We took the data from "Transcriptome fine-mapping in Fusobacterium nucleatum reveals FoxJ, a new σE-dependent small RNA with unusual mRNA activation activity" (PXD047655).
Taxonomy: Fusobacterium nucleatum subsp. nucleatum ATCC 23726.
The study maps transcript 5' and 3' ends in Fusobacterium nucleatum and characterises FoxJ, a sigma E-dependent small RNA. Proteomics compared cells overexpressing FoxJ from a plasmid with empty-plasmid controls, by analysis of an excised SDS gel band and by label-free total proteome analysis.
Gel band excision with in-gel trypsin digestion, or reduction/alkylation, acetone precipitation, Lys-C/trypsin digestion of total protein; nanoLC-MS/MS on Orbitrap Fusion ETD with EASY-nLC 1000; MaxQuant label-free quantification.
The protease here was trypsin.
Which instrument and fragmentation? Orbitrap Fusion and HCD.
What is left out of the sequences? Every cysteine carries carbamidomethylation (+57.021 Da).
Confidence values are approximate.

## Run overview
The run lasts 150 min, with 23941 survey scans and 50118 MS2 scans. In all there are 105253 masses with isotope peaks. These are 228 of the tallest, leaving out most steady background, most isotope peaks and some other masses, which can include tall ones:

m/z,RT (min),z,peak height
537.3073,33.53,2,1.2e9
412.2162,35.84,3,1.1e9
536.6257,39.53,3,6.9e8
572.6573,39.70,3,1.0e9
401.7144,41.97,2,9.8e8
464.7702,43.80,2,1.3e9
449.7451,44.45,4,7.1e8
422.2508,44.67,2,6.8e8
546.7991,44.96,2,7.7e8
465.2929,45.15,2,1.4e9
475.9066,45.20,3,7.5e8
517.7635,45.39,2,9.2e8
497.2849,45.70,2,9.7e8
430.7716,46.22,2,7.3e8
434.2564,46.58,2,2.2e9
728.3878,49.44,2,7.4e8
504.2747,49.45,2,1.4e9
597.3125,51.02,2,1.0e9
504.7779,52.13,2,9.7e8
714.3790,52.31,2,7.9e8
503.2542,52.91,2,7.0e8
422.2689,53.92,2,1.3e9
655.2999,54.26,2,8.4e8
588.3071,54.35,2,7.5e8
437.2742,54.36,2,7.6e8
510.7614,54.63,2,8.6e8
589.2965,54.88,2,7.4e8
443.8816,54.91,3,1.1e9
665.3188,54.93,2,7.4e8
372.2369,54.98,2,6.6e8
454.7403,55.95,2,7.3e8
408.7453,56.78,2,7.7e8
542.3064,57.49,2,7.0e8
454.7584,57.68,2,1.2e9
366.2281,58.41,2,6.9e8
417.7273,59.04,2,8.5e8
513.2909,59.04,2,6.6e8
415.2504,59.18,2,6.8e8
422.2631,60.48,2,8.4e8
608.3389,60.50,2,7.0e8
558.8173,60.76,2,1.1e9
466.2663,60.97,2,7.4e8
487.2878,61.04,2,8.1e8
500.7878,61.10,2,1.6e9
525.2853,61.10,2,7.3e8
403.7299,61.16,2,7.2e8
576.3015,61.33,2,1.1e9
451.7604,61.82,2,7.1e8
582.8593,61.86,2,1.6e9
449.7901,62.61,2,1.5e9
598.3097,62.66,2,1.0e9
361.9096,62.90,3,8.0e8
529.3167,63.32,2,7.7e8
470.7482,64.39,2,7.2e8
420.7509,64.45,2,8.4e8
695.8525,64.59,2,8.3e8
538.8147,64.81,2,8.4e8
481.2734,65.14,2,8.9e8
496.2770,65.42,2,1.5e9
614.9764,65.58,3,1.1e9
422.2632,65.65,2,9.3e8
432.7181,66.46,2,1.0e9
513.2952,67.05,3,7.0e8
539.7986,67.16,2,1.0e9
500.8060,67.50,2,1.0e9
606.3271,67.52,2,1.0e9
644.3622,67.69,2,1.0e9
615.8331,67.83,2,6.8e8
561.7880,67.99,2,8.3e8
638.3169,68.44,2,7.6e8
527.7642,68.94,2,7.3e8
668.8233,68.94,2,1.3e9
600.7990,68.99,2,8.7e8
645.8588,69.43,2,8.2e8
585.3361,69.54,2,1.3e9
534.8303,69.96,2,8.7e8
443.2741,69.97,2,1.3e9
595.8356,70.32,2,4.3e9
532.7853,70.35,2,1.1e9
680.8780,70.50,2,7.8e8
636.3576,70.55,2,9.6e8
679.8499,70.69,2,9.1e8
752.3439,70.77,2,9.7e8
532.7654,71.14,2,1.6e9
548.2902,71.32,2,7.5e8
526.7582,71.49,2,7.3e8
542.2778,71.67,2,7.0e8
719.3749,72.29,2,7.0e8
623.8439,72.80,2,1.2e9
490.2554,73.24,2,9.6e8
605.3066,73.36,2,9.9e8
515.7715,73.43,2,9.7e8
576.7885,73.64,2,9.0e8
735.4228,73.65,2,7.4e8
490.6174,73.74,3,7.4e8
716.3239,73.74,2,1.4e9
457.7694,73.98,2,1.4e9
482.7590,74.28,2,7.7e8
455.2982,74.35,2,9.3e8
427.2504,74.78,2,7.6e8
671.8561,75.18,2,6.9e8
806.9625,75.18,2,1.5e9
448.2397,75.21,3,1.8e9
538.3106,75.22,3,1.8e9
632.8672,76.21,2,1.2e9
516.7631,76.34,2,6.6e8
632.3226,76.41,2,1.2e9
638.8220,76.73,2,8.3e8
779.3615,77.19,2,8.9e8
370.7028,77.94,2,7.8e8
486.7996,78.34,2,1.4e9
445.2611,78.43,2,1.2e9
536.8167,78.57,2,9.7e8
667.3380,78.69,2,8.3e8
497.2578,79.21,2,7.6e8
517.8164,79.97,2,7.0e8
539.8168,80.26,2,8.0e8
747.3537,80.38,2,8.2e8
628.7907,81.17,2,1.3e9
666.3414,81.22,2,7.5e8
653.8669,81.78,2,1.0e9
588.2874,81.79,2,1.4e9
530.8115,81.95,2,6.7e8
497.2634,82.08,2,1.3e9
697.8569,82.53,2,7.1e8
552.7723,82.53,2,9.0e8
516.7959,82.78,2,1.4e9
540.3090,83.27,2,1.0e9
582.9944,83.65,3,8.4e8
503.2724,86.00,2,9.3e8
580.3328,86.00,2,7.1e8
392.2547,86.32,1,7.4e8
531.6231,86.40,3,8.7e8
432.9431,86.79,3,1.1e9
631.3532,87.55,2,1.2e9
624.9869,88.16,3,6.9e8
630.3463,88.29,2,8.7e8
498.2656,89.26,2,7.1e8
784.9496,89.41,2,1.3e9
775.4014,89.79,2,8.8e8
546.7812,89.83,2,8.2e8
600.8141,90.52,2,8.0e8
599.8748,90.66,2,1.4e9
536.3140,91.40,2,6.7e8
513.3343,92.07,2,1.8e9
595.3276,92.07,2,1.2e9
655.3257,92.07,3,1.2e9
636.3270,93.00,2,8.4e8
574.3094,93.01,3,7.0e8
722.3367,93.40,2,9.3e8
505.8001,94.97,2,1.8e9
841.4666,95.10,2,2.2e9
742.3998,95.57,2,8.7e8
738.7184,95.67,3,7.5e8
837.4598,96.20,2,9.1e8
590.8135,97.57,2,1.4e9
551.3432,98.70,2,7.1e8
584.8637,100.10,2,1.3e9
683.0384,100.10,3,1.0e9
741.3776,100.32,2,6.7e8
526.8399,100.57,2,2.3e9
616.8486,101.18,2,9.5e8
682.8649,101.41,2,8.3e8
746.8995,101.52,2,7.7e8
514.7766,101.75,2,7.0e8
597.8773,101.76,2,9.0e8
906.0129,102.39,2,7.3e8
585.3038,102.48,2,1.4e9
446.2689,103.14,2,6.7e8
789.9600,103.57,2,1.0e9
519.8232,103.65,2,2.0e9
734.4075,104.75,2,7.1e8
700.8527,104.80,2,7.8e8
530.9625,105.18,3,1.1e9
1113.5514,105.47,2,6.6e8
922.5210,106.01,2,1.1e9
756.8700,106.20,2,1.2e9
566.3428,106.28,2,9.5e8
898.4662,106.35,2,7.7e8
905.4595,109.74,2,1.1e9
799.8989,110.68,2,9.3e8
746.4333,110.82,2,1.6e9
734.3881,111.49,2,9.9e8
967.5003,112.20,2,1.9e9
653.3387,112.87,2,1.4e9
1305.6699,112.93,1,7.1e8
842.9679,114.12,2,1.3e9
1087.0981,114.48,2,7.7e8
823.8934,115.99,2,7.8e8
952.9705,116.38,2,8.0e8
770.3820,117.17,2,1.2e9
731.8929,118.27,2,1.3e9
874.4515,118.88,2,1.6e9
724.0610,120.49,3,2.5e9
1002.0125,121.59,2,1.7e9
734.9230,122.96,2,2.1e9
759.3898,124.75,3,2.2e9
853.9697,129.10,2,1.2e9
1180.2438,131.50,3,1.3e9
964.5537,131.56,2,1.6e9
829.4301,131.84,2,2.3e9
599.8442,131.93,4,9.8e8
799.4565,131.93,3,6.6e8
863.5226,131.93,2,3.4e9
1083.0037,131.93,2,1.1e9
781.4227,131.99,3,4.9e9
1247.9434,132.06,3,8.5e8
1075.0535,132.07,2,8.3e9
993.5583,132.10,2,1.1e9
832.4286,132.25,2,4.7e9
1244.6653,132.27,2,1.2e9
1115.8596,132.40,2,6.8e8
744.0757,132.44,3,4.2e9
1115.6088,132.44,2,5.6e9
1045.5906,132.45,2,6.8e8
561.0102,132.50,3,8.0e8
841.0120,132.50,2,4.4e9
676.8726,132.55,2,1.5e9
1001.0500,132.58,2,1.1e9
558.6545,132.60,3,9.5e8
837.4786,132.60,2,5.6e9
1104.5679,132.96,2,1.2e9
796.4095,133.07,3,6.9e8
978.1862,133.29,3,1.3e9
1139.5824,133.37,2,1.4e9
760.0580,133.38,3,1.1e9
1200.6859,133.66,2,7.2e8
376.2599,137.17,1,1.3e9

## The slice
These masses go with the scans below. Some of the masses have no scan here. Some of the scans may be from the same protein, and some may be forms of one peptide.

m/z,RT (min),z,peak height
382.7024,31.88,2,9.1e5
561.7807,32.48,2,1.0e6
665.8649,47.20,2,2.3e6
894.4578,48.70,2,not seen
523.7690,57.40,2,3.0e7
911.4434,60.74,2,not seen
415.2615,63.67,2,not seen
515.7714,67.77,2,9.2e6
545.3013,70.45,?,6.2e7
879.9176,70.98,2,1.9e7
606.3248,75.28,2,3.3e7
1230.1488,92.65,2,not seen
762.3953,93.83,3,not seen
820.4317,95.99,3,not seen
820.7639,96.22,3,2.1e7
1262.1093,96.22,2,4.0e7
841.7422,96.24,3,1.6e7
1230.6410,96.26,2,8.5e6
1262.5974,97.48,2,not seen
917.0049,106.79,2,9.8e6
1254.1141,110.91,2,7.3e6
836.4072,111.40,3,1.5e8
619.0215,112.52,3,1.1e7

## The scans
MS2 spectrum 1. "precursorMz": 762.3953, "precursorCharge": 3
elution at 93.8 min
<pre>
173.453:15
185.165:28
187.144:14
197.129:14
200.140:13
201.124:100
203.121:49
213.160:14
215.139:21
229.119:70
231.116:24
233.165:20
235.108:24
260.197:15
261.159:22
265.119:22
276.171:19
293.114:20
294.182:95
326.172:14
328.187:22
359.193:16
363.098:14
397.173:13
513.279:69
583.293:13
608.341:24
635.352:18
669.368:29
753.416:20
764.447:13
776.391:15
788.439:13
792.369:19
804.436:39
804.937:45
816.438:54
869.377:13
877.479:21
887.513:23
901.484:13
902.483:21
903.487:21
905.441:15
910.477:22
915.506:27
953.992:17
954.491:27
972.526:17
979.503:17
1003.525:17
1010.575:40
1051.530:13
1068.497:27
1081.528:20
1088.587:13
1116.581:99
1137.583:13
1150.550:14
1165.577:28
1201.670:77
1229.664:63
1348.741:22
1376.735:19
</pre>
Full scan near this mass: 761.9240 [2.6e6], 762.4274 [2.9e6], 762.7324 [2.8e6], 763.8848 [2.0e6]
Peak assignments:
y2 +LK: 260.197
y5 +FNN: 635.352
y7 +LE: 877.479
y16²⁺: 979.503
b2 +DI: 229.119
b3 +V: 328.187
a2: 201.124
What it could be:
* DIVIEERNPNEVLEFNNLK - 90%
Protein: S-methyl-5-thioribose-1-phosphate isomerase (mtnA, D5RDB1)

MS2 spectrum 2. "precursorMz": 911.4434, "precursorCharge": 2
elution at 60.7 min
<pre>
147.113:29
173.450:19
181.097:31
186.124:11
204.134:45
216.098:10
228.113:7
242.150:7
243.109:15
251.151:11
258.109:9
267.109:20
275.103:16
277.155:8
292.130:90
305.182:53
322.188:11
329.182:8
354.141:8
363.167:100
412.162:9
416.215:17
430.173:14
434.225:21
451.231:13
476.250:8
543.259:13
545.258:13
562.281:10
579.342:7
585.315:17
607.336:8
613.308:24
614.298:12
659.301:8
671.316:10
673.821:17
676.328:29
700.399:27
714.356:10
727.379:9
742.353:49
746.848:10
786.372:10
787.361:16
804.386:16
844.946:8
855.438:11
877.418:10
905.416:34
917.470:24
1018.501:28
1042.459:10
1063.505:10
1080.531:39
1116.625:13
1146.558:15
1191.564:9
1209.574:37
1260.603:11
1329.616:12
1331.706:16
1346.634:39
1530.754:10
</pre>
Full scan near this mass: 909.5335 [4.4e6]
Peak assignments:
y1 +K: 147.113
y2 +G: 204.134
y3 +T: 305.182
y4 +E: 434.225
y5 +Q: 562.281
y6 +N: 676.328
y7 +Q: 804.386
y8 +L: 917.470
y9 +Y: 1080.531
y10 +E: 1209.574
y11 +H: 1346.634
y11²⁺: 673.821
y13 +AL: 1530.754
b2 +YQ: 292.130
b3 +A: 363.167
b4 +L: 476.250
b5 +H: 613.308
b6 +E: 742.353
b7 +Y: 905.416
b8 +L: 1018.501
b9 +Q: 1146.558
b10 +N: 1260.603
y2-H2O: 186.124
y4-H2O: 416.215
y5-NH3: 545.258
y6-NH3: 659.301
y7-H2O: 786.372
y7-NH3: 787.361
y9-NH3: 1063.505
y10-H2O: 1191.564
y11-NH3: 1329.616
b2-NH3: 275.103
a5: 585.315
a6: 714.356
a7: 877.418
int(LQ): 242.150
int(QN): 243.109
int(LH): 251.151
int(QE): 258.109
int(HE): 267.109
int(YL): 277.155
int(ALH): 322.188
int(HEY-H2O): 412.162
int(HEY): 430.173
int(ALHE): 451.231
int(LHEY): 543.259
What it could be:
* YQALHEYLQNQETGK - 99%
Protein: ATPase/histidine kinase/DNA gyrase B/HSP90 domain protein (HMPREF0397_0772, D5RC37)

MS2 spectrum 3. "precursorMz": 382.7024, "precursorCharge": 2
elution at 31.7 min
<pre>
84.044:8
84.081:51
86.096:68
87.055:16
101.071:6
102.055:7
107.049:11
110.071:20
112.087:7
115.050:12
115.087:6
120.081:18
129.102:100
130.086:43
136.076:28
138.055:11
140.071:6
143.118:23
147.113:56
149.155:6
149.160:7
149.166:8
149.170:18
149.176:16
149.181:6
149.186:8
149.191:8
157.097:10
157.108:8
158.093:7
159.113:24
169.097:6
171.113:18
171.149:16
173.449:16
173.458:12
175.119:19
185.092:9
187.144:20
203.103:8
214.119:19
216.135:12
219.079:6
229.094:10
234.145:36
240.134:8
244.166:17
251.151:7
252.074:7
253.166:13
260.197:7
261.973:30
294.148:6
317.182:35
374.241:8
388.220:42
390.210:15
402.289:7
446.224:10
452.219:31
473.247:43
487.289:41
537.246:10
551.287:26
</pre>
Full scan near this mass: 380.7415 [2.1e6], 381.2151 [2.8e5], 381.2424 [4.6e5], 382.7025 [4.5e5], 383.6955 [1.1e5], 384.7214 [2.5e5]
Peak assignments:
y1 +K: 147.113
y2 +S: 234.145
y4 +AM[Oxidation]: 452.219
y5 +V: 551.287
b2 +GG: 115.050
b3 +V: 214.119
y1-H2O: 129.102
y1-NH3: 130.086
y2-H2O: 216.135
y3-CH4SO: 317.182
y4-CH4SO: 388.220
y5-CH4SO: 487.289
a2: 87.055
imm K-NH3: 84.081
What it could be:
* GGVVAM[Oxidation]SK - 75%
Protein: 3-oxoacyl-[acyl-carrier-protein] reductase (fabG, D5RE93), if the peptide is right

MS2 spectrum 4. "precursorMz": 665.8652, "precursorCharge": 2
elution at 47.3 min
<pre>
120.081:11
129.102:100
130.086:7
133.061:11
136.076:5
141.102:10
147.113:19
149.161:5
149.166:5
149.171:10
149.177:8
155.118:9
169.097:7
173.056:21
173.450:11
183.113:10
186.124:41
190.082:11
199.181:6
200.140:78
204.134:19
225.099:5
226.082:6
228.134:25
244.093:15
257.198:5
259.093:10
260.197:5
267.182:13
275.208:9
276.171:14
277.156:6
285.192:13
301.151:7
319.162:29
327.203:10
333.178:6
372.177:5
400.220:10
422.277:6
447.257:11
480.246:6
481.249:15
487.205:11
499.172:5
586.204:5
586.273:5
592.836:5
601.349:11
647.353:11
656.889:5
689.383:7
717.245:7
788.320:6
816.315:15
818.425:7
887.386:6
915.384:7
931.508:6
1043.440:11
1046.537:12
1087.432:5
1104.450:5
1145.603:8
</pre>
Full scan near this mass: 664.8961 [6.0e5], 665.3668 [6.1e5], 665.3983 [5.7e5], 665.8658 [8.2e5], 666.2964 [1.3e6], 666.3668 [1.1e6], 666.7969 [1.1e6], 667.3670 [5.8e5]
Peak assignments: -
What it could be: no peptide assigned

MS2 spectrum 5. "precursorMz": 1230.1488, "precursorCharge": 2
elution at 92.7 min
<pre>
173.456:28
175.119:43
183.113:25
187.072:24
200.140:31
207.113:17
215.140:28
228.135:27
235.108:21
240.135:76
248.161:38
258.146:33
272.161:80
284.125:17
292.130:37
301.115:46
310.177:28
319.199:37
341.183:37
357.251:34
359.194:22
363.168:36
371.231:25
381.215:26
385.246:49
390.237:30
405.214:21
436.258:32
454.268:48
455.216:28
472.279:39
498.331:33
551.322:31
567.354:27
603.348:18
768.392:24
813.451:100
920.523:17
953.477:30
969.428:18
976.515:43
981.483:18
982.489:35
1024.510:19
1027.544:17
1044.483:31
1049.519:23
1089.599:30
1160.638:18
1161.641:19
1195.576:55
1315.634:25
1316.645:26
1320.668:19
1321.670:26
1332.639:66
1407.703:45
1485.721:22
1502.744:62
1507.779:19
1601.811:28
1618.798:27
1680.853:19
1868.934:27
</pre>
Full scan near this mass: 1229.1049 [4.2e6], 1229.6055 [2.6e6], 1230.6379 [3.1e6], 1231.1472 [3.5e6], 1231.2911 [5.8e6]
Peak assignments:
y2 +TK: 248.161
y3 +A: 319.199
y4 +A: 390.237
y7 +TNY: 768.392
y9 +GQ: 953.477
y10 +A: 1024.510
y12 +GN: 1195.576
y13 +H: 1332.639
y15 +GL: 1502.744
y16 +V: 1601.811
b3 +GSI: 258.146
b4 +I: 371.231
b5 +T: 472.279
y15-NH3: 1485.721
b3-H2O: 240.135
b5-H2O: 454.268
b6-H2O: 567.354
What it could be:
* GSIITLSSVVGLHGNAGQTNYAATK - 99%
Protein: 3-oxoacyl-[acyl-carrier-protein] reductase (fabG, D5RE93)

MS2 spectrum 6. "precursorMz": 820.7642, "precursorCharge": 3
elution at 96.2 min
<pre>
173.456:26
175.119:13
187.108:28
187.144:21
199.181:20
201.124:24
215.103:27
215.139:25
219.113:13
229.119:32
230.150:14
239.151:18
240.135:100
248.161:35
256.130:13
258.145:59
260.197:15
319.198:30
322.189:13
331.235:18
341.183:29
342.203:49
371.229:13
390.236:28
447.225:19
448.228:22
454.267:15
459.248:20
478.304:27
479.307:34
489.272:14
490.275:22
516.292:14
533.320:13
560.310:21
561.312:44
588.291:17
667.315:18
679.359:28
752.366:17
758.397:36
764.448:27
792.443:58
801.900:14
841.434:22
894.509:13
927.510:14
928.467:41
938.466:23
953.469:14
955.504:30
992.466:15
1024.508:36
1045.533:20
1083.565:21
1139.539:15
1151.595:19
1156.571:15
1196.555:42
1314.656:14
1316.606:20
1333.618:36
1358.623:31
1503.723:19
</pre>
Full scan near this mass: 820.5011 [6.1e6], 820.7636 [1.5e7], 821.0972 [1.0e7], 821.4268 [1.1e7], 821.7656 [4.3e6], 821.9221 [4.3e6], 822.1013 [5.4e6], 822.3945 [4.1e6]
Compared with scan 5, the neutral mass is about 0.99 Da heavier. Shared peaks include scan 5's b3, b4, y2, y3, y4, y9 and y10. Moved by the same mass: that scan's y12 to 1196.555, y13 to 1333.618, y15 to 1503.723.
Peak assignments:
y2 +TK: 248.161
y3 +A: 319.198
y4 +A: 390.236
y9: 953.469
y10 +A: 1024.508
y11 +N[Deamidated]: 1139.539
y12 +G: 1196.555
y13 +H: 1333.618
y13²⁺: 667.315
y15 +GL: 1503.723
y15²⁺: 752.366
y16²⁺ +V: 801.900
y19²⁺ +SSV: 938.466
y21²⁺ +TL: 1045.533
b3 +GSI: 258.145
b4 +I: 371.229
y4-NH3²⁺: 187.108
b3-H2O: 240.135
b5-H2O: 454.267
a3: 230.150
What it could be:
* GSIITLSSVVGLHGN[Deamidated]AGQTNYAATK - 99%
Protein: 3-oxoacyl-[acyl-carrier-protein] reductase (fabG, D5RE93)

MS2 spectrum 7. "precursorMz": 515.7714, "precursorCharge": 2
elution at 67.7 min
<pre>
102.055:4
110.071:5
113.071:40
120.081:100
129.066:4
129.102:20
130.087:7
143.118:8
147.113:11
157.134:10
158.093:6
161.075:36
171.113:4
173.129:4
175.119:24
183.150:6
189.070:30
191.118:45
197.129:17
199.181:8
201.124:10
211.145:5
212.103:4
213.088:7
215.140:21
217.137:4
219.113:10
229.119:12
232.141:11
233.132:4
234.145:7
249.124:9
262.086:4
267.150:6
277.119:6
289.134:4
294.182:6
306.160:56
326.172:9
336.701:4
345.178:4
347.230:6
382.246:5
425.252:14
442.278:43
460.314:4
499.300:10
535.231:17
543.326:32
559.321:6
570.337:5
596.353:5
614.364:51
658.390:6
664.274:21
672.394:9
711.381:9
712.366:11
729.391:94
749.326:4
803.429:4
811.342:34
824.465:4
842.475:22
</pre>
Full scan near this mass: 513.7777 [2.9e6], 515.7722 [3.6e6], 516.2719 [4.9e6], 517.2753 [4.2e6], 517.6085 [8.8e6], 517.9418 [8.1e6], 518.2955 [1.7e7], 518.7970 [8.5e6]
Peak assignments:
y1 +R: 175.119
y2 +G: 232.141
y4 +PL: 442.278
y5 +T: 543.326
y6 +A: 614.364
y7 +D: 729.391
y8 +L: 842.475
b2 +GM: 189.070
y1-NH3: 158.093
y4-NH3: 425.252
y6-H2O: 596.353
y7-H2O: 711.381
y7-NH3: 712.366
y8-H2O: 824.465
a2: 161.075
What it could be:
* GMLDATPLGR - 99%
Protein: 3-oxoacyl-[acyl-carrier-protein] reductase (fabG, D5RE93)

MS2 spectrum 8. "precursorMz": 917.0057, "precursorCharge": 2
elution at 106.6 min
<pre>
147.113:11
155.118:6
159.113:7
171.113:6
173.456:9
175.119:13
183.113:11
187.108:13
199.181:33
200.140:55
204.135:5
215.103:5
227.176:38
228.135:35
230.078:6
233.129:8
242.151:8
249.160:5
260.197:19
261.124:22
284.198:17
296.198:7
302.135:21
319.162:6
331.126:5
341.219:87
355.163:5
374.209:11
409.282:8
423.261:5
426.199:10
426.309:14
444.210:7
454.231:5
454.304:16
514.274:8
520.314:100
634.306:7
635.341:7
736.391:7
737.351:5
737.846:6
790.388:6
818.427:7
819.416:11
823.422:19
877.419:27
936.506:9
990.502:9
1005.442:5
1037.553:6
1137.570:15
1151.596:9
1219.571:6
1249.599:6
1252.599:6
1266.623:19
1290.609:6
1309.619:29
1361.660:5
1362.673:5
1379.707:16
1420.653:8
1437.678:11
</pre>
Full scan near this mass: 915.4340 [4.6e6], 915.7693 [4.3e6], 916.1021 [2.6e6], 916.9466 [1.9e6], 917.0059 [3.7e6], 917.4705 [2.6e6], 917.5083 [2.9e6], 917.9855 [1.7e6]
Peak assignments:
y1 +K: 147.113
y2 +I: 260.197
y3 +Y: 423.261
y4 +P: 520.314
y5 +D: 635.341
y6 +T: 736.391
y7 +S: 823.422
y8 +L: 936.506
y9 +T: 1037.553
y10 +N: 1151.596
y11 +D: 1266.623
y12 +I: 1379.707
b2 +IL: 227.176
b3 +N: 341.219
b4 +I: 454.304
y11-NH3: 1249.599
y12-NH3: 1362.673
a2: 199.181
a4: 426.309
int(LN-CO): 200.140
int(LN): 228.135
int(DN): 230.078
int(PY-CO): 233.129
int(PY): 261.124
int(DNT): 331.126
int(PYI): 374.209
int(IDNT): 444.210
What it could be:
* ILNIIDNTLSTDPYIK - 99%
Protein: ATPase/histidine kinase/DNA gyrase B/HSP90 domain protein (HMPREF0397_0772, D5RC37)
Another precursor seems to contribute: LGILQGDFISFETHTR (2+, m/z 917.48): b2 171.113, y1 175.119, b3 284.198, y4 514.274, y6 790.388, y7 877.419, y8 990.502, y9 1137.570, y10 1252.599, y11 1309.619, y12 1437.678

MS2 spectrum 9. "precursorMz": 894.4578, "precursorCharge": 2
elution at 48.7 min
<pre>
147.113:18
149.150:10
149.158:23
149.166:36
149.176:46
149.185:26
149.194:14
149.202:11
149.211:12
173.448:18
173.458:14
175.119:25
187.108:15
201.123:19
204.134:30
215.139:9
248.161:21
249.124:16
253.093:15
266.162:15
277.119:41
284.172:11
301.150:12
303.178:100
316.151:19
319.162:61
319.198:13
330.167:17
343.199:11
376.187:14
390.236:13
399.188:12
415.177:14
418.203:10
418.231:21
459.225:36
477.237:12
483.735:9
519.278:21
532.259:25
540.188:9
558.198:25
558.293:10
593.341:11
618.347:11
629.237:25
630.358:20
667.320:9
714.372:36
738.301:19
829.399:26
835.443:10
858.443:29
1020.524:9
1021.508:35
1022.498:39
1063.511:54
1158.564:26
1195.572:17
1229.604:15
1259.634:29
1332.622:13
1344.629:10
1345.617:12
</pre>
Compared with scan 5, this peptide measures about 671.38 Da lighter. Shared peaks include that scan's y2, y3, y4, y12 and y13.
Peak assignments:
y1 +K: 147.113
y2 +T: 248.161
y3 +A: 319.198
y4 +A: 390.236
y9²⁺: 477.237
y12 +GNA: 1195.572
y13 +H: 1332.622
b2 +SV: 187.108
b4 +VG: 343.199
b6 +LH: 593.341
b9 +GNA: 835.443
b11 +GQ: 1020.524
What it could be:
* SVVGLHGNAGQTNYAATK - 90%
Protein: 3-oxoacyl-[acyl-carrier-protein] reductase (fabG, D5RE93)

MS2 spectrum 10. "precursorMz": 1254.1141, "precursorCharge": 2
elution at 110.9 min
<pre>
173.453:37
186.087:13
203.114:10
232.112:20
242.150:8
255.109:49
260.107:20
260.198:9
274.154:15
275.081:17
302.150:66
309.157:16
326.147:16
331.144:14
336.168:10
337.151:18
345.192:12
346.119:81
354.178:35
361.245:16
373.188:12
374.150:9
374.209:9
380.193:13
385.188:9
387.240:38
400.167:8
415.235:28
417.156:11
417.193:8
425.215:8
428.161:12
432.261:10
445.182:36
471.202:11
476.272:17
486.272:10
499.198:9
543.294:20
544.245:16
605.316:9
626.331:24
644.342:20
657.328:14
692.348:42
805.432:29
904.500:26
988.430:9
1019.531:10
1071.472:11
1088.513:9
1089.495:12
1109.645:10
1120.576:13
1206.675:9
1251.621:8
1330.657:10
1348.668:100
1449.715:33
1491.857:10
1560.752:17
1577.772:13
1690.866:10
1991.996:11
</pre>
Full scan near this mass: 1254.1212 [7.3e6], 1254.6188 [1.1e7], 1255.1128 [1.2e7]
Peak assignments:
y2 +IK: 260.198
y3 +T: 361.245
y4 +D: 476.272
y5 +E: 605.316
y6 +S: 692.348
y7 +L: 805.432
y8 +V: 904.500
y9 +D: 1019.531
y10 +T: 1120.576
y11 +M: 1251.621
y12 +P: 1348.668
y13 +T: 1449.715
y14 +Q: 1577.772
y15 +I: 1690.866
y18 +PGF: 1991.996
b2 +AN: 186.087
b3 +C: 346.119
y12-H2O: 1330.657
y14-NH3: 1560.752
b4-NH3: 428.161
b5-NH3: 499.198
int(CV-CO): 232.112
int(IQ): 242.150
int(CV): 260.107
int(NC): 275.081
int(PGF): 302.150
int(CVA): 331.144
int(APGF): 373.188
int(NCV): 374.150
int(PGFI): 415.235
int(PGFIQ): 543.294
int(PMTDV): 544.245
int(PGFIQT): 644.342
int(PMTDVL): 657.328
What it could be:
* ANCVAPGFIQTPMTDVLSEDTIK - 99%
Protein: 3-oxoacyl-[acyl-carrier-protein] reductase (fabG, D5RE93)

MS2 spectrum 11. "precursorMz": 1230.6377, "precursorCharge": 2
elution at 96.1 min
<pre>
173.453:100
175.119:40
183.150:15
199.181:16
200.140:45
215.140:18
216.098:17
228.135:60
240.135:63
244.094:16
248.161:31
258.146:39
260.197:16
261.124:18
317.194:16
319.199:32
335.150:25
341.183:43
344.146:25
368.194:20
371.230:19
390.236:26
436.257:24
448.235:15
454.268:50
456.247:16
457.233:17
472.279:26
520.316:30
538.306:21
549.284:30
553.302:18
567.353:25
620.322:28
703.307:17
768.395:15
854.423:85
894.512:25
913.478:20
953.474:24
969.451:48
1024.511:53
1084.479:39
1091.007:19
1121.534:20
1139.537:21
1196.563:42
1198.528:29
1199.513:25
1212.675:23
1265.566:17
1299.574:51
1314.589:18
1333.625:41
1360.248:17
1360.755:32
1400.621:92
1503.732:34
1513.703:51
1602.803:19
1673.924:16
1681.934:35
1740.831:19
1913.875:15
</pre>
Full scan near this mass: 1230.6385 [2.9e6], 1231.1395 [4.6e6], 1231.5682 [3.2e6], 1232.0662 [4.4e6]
Same neutral mass as scan 6, in a different charge state and at about the same time. Shared peaks include that scan's y3, y4, y9, y10, y11, y12, y13 and y15.
Peak assignments:
y2 +TK: 248.161
y3 +A: 319.199
y4 +A: 390.236
y5 +Y: 553.302
y7 +TN: 768.395
y9 +GQ: 953.474
y10 +A: 1024.511
y11 +N[Deamidated]: 1139.537
y12 +G: 1196.563
y13 +H: 1333.625
y15 +GL: 1503.732
y16 +V: 1602.803
b3 +GSI: 258.146
b4 +I: 371.230
b5 +T: 472.279
y11-H2O: 1121.534
b3-H2O: 240.135
b5-H2O: 454.268
b6-H2O: 567.353
int(GN[Deamidated]A): 244.094
What it could be:
* GSIITLSSVVGLHGN[Deamidated]AGQTNYAATK - 99%
Protein: 3-oxoacyl-[acyl-carrier-protein] reductase (fabG, D5RE93)

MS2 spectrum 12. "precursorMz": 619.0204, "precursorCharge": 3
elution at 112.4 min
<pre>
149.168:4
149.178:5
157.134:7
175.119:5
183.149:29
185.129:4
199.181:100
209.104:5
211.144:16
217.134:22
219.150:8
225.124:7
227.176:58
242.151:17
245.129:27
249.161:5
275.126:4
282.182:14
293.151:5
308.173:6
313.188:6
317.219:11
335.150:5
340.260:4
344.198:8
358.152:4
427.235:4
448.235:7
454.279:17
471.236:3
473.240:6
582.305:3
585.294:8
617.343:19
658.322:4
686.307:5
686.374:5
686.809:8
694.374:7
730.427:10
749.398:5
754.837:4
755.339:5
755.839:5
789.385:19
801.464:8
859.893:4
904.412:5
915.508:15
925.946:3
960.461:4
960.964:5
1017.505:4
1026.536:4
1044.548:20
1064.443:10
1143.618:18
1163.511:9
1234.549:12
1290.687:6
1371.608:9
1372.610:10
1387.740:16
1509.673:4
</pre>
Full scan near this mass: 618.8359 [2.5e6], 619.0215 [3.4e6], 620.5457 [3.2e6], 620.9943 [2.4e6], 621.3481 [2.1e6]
Peak assignments:
y3 +GIK: 317.219
y4 +H: 454.279
y5 +Y: 617.343
y6 +I: 730.427
y7 +A: 801.464
y8 +N: 915.508
y9 +E: 1044.548
y10 +V: 1143.618
y11 +F: 1290.687
y12 +P: 1387.740
y12²⁺: 694.374
b2 +II: 227.176
b3 +L: 340.260
y9-H2O: 1026.536
y13-H2O²⁺: 749.398
a2: 199.181
int(AI-CO): 157.134
int(AI): 185.129
int(PF-CO): 217.134
int(LQ): 242.151
int(PF): 245.129
int(HGI): 308.173
int(PFV): 344.198
int(YHG): 358.152
int(IYHG): 471.236
int(PFVE): 473.240
int(PFVENA): 658.322
What it could be:
* IILQPFVENAIYHGIK - 99%
Protein: ATPase/histidine kinase/DNA gyrase B/HSP90 domain protein (HMPREF0397_0772, D5RC37)

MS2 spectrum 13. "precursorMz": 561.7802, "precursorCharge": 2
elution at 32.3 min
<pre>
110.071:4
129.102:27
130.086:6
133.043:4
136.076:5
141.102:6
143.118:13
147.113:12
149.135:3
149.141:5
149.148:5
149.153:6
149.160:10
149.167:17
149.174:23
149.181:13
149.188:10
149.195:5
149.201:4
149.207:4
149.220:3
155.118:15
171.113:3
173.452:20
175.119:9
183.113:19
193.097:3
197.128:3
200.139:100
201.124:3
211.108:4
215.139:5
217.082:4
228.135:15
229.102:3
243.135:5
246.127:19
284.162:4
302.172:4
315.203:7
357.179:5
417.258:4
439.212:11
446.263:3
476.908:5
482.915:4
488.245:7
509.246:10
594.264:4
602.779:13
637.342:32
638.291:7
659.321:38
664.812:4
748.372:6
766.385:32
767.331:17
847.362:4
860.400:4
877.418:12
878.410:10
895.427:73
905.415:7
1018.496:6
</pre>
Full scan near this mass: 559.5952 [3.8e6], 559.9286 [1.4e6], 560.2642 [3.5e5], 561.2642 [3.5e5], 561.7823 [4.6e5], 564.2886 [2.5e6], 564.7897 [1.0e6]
Peak assignments:
y1 +K: 147.113
y3 +NR: 417.258
y5 +GY: 637.342
y6 +E: 766.385
y7 +E: 895.427
b2 +NI: 228.135
b3 +E: 357.179
y1-H2O: 129.102
y1-NH3: 130.086
y6-H2O: 748.372
y7-H2O: 877.418
y7-H2O²⁺: 439.212
b2-NH3: 211.108
a2: 200.139
int(IE-CO): 215.139
int(IE): 243.135
imm Y: 136.076
What it could be:
* NIEEGYNRK - 98%
Protein: ATPase/histidine kinase/DNA gyrase B/HSP90 domain protein (HMPREF0397_0772, D5RC37)

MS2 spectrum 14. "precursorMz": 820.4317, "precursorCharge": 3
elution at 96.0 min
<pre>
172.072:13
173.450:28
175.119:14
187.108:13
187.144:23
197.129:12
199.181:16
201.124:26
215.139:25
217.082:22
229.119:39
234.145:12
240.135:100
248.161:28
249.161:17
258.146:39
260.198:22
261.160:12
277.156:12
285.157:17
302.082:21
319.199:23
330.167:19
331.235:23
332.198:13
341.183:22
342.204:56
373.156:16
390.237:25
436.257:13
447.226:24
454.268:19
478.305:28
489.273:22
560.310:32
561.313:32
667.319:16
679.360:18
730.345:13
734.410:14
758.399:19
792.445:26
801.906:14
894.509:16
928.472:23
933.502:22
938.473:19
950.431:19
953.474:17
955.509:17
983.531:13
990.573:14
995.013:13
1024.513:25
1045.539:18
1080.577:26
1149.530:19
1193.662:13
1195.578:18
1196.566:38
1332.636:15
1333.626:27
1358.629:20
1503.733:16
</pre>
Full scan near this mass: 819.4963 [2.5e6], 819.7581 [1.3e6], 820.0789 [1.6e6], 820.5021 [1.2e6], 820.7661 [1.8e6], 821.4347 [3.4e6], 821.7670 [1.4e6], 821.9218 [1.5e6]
Same neutral mass as scan 5, at another charge, but 3 min later. Recurring here: that scan's b3, y2, y3, y4, y9, y10, y12 and y13.
Peak assignments:
y2 +TK: 248.161
y3 +A: 319.199
y4 +A: 390.237
y5²⁺ +Y: 277.156
y9: 953.474
y10 +A: 1024.513
y12 +GN: 1195.578
y13 +H: 1332.636
b3 +GSI: 258.146
y4-NH3²⁺: 187.108
b3-H2O: 240.135
b5-H2O: 454.268
What it could be:
* GSIITLSSVVGLHGNAGQTNYAATK - 90%
Protein: 3-oxoacyl-[acyl-carrier-protein] reductase (fabG, D5RE93)

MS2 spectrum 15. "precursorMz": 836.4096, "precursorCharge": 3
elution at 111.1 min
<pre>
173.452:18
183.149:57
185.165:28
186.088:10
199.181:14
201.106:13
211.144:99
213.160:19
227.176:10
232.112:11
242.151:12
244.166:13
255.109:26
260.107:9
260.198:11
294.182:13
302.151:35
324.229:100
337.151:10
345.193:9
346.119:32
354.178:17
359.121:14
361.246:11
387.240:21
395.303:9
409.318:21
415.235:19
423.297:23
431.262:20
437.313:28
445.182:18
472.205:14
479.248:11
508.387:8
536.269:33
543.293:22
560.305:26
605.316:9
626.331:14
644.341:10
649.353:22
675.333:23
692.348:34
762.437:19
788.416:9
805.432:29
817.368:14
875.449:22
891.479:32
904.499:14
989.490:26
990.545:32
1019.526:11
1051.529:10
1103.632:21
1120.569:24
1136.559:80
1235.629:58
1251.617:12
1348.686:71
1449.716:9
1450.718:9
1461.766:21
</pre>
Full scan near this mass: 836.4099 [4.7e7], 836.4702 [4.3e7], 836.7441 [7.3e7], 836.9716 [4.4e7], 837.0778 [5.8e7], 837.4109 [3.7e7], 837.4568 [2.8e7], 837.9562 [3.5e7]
Same neutral mass as scan 10, in a different charge state and at about the same time. The peaks in common include scan 10's y5, y6, y7, y8, y9, y10, y11 and y13.
Peak assignments:
y2 +IK: 260.198
y3 +T: 361.246
y5 +ED: 605.316
y6 +S: 692.348
y7 +L: 805.432
y8 +V: 904.499
y9 +D: 1019.526
y10 +T: 1120.569
y11 +M: 1251.617
y13 +TP: 1449.716
b2 +AN: 186.088
b3 +C: 346.119
b8: 817.368
int(PGF): 302.151
int(PGFI): 415.235
int(PGFIQ): 543.293
int(PGFIQT): 644.341
y13 M+1: 1450.718
What it could be:
* ANCVAPGFIQTPMTDVLSEDTIK - 99%
Protein: 3-oxoacyl-[acyl-carrier-protein] reductase (fabG, D5RE93)
Another precursor seems to contribute: LPIIVFNSLDEGNLK (2+, m/z 836.47): b2 211.144, b3 324.229, y4 431.262, b4 437.313, y5 560.305, y6 675.333, y7 788.416, y8 875.449, y9 989.490, y10 1136.559, y11 1235.629

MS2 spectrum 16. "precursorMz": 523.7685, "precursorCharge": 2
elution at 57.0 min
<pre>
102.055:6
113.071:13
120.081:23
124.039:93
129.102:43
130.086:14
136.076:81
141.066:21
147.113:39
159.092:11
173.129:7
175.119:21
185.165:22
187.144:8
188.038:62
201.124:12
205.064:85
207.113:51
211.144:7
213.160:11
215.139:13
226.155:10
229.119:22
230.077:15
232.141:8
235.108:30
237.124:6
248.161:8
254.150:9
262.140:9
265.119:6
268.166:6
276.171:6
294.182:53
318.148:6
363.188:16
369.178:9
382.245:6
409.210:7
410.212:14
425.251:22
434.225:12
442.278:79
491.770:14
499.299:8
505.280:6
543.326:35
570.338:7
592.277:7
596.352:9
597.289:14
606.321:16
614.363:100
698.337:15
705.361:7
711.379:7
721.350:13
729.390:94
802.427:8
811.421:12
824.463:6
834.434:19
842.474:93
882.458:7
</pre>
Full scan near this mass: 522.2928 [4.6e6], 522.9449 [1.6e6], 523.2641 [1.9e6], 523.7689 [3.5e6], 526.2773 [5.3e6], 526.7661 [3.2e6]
Relative to scan 7, the neutral mass is about 15.99 Da heavier. The peaks in common include scan 7's y1, y2, y4, y5, y6, y7 and y8. Moved by the same mass: that scan's b2 to 205.064.
Peak assignments:
y1 +R: 175.119
y2 +G: 232.141
y4 +PL: 442.278
y5 +T: 543.326
y6 +A: 614.363
y7 +D: 729.390
y8 +L: 842.474
b2 +GM[Oxidation]: 205.064
b3 +L: 318.148
y4-NH3: 425.251
y6-H2O: 596.352
y7-H2O: 711.379
y8-H2O: 824.463
b2-CH4SO: 141.066
b3-CH4SO: 254.150
b4-CH4SO: 369.178
prec-CH4SO²⁺: 491.770
int(PLG): 268.166
What it could be:
* GM[Oxidation]LDATPLGR - 99%
Protein: 3-oxoacyl-[acyl-carrier-protein] reductase (fabG, D5RE93)
Another precursor seems to contribute: YALTYATDK (2+, m/z 523.26): y1 147.113, b2 235.108, y2 262.140, y3 363.188, y4 434.225, y5 597.289, y6 698.337, y7 811.421, y8 882.458

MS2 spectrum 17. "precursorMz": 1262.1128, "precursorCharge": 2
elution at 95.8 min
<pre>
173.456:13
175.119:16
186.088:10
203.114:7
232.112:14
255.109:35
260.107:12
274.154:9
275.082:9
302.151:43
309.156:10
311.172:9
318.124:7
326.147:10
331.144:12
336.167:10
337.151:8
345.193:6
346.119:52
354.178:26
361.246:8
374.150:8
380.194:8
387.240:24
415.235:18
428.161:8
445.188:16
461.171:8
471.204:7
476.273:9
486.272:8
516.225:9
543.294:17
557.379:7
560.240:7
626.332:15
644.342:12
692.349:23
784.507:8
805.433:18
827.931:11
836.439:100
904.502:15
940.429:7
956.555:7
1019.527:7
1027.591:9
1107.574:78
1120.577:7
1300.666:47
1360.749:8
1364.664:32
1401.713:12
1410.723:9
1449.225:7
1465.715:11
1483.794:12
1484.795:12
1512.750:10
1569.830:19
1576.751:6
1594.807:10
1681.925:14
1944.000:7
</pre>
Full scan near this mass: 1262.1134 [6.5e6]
Compared with scan 10, this peptide measures about 16.00 Da heavier. Shared peaks include that scan's b3, y3, y4, y6, y7, y8, y9 and y10. Moved by the same mass: scan 10's y12 to 1364.664, y13 to 1465.715.
Peak assignments:
y3 +TIK: 361.246
y4 +D: 476.273
y6 +SE: 692.349
y7 +L: 805.433
y8 +V: 904.502
y9 +D: 1019.527
y10 +T: 1120.577
y12 +PM[Oxidation]: 1364.664
y13 +T: 1465.715
b2 +AN: 186.088
b3 +C: 346.119
b4 +V: 445.188
b5 +A: 516.225
y12-CH4SO: 1300.666
y13-CH4SO: 1401.713
y14-NH3: 1576.751
y18-CH4SO: 1944.000
b4-NH3: 428.161
a3: 318.124
int(PGF): 302.151
int(CVA): 331.144
int(NCV): 374.150
int(PGFI): 415.235
int(PM[Oxidation]TD): 461.171
int(PGFIQ): 543.294
int(PM[Oxidation]TDV): 560.240
int(PGFIQT): 644.342
What it could be:
* ANCVAPGFIQTPM[Oxidation]TDVLSEDTIK - 99%
Protein: 3-oxoacyl-[acyl-carrier-protein] reductase (fabG, D5RE93)

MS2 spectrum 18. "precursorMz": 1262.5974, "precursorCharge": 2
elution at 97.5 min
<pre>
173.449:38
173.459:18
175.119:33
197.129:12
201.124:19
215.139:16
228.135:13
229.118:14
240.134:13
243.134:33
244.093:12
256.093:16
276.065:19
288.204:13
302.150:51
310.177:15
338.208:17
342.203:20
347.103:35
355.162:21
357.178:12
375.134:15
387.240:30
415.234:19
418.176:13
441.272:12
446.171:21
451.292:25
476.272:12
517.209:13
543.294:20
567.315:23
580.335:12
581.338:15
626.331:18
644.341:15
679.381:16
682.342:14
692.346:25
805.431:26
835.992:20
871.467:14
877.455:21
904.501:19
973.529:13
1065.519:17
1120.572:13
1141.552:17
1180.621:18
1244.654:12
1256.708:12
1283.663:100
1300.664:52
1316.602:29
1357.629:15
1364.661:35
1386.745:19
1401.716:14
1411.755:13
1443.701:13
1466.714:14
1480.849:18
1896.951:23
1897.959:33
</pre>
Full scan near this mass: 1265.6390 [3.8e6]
Against scan 17, this peptide measures about 0.97 Da heavier. Shared peaks include that scan's y4, y6, y7, y8, y10 and y12.
Peak assignments:
y4: 476.272
y6 +SE: 692.346
y7 +L: 805.431
y8 +V: 904.501
y10 +TD: 1120.572
y12 +PM[Oxidation]: 1364.661
b3 +AN[Deamidated]C: 347.103
b4 +V: 446.171
b5 +A: 517.209
y12-CH4SO: 1300.664
y13-CH4SO: 1401.716
a4: 418.176
What it could be:
* AN[Deamidated]CVAPGFIQTPM[Oxidation]TDVLSEDTIK - 90%
Protein: 3-oxoacyl-[acyl-carrier-protein] reductase (fabG, D5RE93)

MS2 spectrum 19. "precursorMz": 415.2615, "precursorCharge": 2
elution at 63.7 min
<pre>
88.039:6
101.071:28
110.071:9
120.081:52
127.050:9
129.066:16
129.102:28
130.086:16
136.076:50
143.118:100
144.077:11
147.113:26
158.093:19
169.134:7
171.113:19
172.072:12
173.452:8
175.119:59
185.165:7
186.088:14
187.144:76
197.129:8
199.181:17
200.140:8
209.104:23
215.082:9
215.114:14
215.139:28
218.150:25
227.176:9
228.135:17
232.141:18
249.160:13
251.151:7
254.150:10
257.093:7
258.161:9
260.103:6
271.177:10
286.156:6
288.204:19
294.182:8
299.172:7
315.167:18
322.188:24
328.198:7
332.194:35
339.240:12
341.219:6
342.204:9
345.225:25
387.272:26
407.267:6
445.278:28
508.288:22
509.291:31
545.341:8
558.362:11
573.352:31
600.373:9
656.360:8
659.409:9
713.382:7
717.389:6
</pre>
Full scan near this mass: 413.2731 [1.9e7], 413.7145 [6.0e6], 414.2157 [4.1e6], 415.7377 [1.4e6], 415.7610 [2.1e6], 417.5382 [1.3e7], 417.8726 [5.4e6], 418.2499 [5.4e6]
Peak assignments:
y1 +K: 147.113
y2 +A: 218.150
y3 +N: 332.194
y4 +I: 445.278
y5 +L: 558.362
y6 +T: 659.409
b2 +GL: 171.113
y1-H2O: 129.102
y1-NH3: 130.086
y2-H2O: 200.140
y3-NH3: 315.167
b3-H2O: 254.150
a2: 143.118
int(INA): 299.172
int(LIN): 341.219
What it could be:
* GLTLINAK - 50%
* GITLINAK - 50%
Protein: DUF2179 domain-containing protein (HMPREF0397_1380, D5RDU5)

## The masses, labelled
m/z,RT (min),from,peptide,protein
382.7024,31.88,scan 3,GGVVAM[Oxidation]SK (uncertain),"fabG, if the peptide is right"
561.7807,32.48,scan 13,NIEEGYNRK,ATPase/histidine kinase/DNA gyrase B/HSP90 domain protein (D5RC37)
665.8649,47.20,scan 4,no label,-
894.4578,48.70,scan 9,SVVGLHGNAGQTNYAATK,fabG
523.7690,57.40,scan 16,GM[Oxidation]LDATPLGR,fabG
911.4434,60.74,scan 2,YQALHEYLQNQETGK,ATPase/histidine kinase/DNA gyrase B/HSP90 domain protein (D5RC37)
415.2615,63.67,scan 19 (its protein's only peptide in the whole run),GLTLINAK (I or L uncertain),DUF2179 domain-containing protein (D5RDU5) (rests on one peptide)
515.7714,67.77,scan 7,GMLDATPLGR,fabG
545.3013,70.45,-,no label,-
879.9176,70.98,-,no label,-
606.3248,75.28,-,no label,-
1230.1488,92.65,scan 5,GSIITLSSVVGLHGNAGQTNYAATK,fabG
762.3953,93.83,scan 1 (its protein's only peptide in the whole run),DIVIEERNPNEVLEFNNLK,mtnA (rests on one peptide)
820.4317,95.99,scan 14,GSIITLSSVVGLHGNAGQTNYAATK,fabG
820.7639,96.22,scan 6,GSIITLSSVVGLHGN[Deamidated]AGQTNYAATK,fabG
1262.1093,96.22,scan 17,ANCVAPGFIQTPM[Oxidation]TDVLSEDTIK,fabG
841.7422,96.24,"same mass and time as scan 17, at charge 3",ANCVAPGFIQTPM[Oxidation]TDVLSEDTIK,fabG
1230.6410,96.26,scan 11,GSIITLSSVVGLHGN[Deamidated]AGQTNYAATK,fabG
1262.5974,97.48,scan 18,AN[Deamidated]CVAPGFIQTPM[Oxidation]TDVLSEDTIK,fabG
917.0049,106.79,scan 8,ILNIIDNTLSTDPYIK,ATPase/histidine kinase/DNA gyrase B/HSP90 domain protein (D5RC37)
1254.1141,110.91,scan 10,ANCVAPGFIQTPMTDVLSEDTIK,fabG
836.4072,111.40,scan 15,ANCVAPGFIQTPMTDVLSEDTIK,fabG
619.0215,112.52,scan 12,IILQPFVENAIYHGIK,ATPase/histidine kinase/DNA gyrase B/HSP90 domain protein (D5RC37)

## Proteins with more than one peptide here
- Scans 2, 8, 12 and 13: 4 peptides of ATPase/histidine kinase/DNA gyrase B/HSP90 domain protein (HMPREF0397_0772, D5RC37). These scans cover residues 93-108, 192-206, 240-248 and 455-470 of its 552 residues.
- Scans 5, 6, 7, 9, 10, 11, 14, 15, 16, 17 and 18: 4 peptides of 3-oxoacyl-[acyl-carrier-protein] reductase (fabG, D5RE93). These scans cover residues 131-155 and 176-208 of its 243 residues. Scan 3 may belong here too.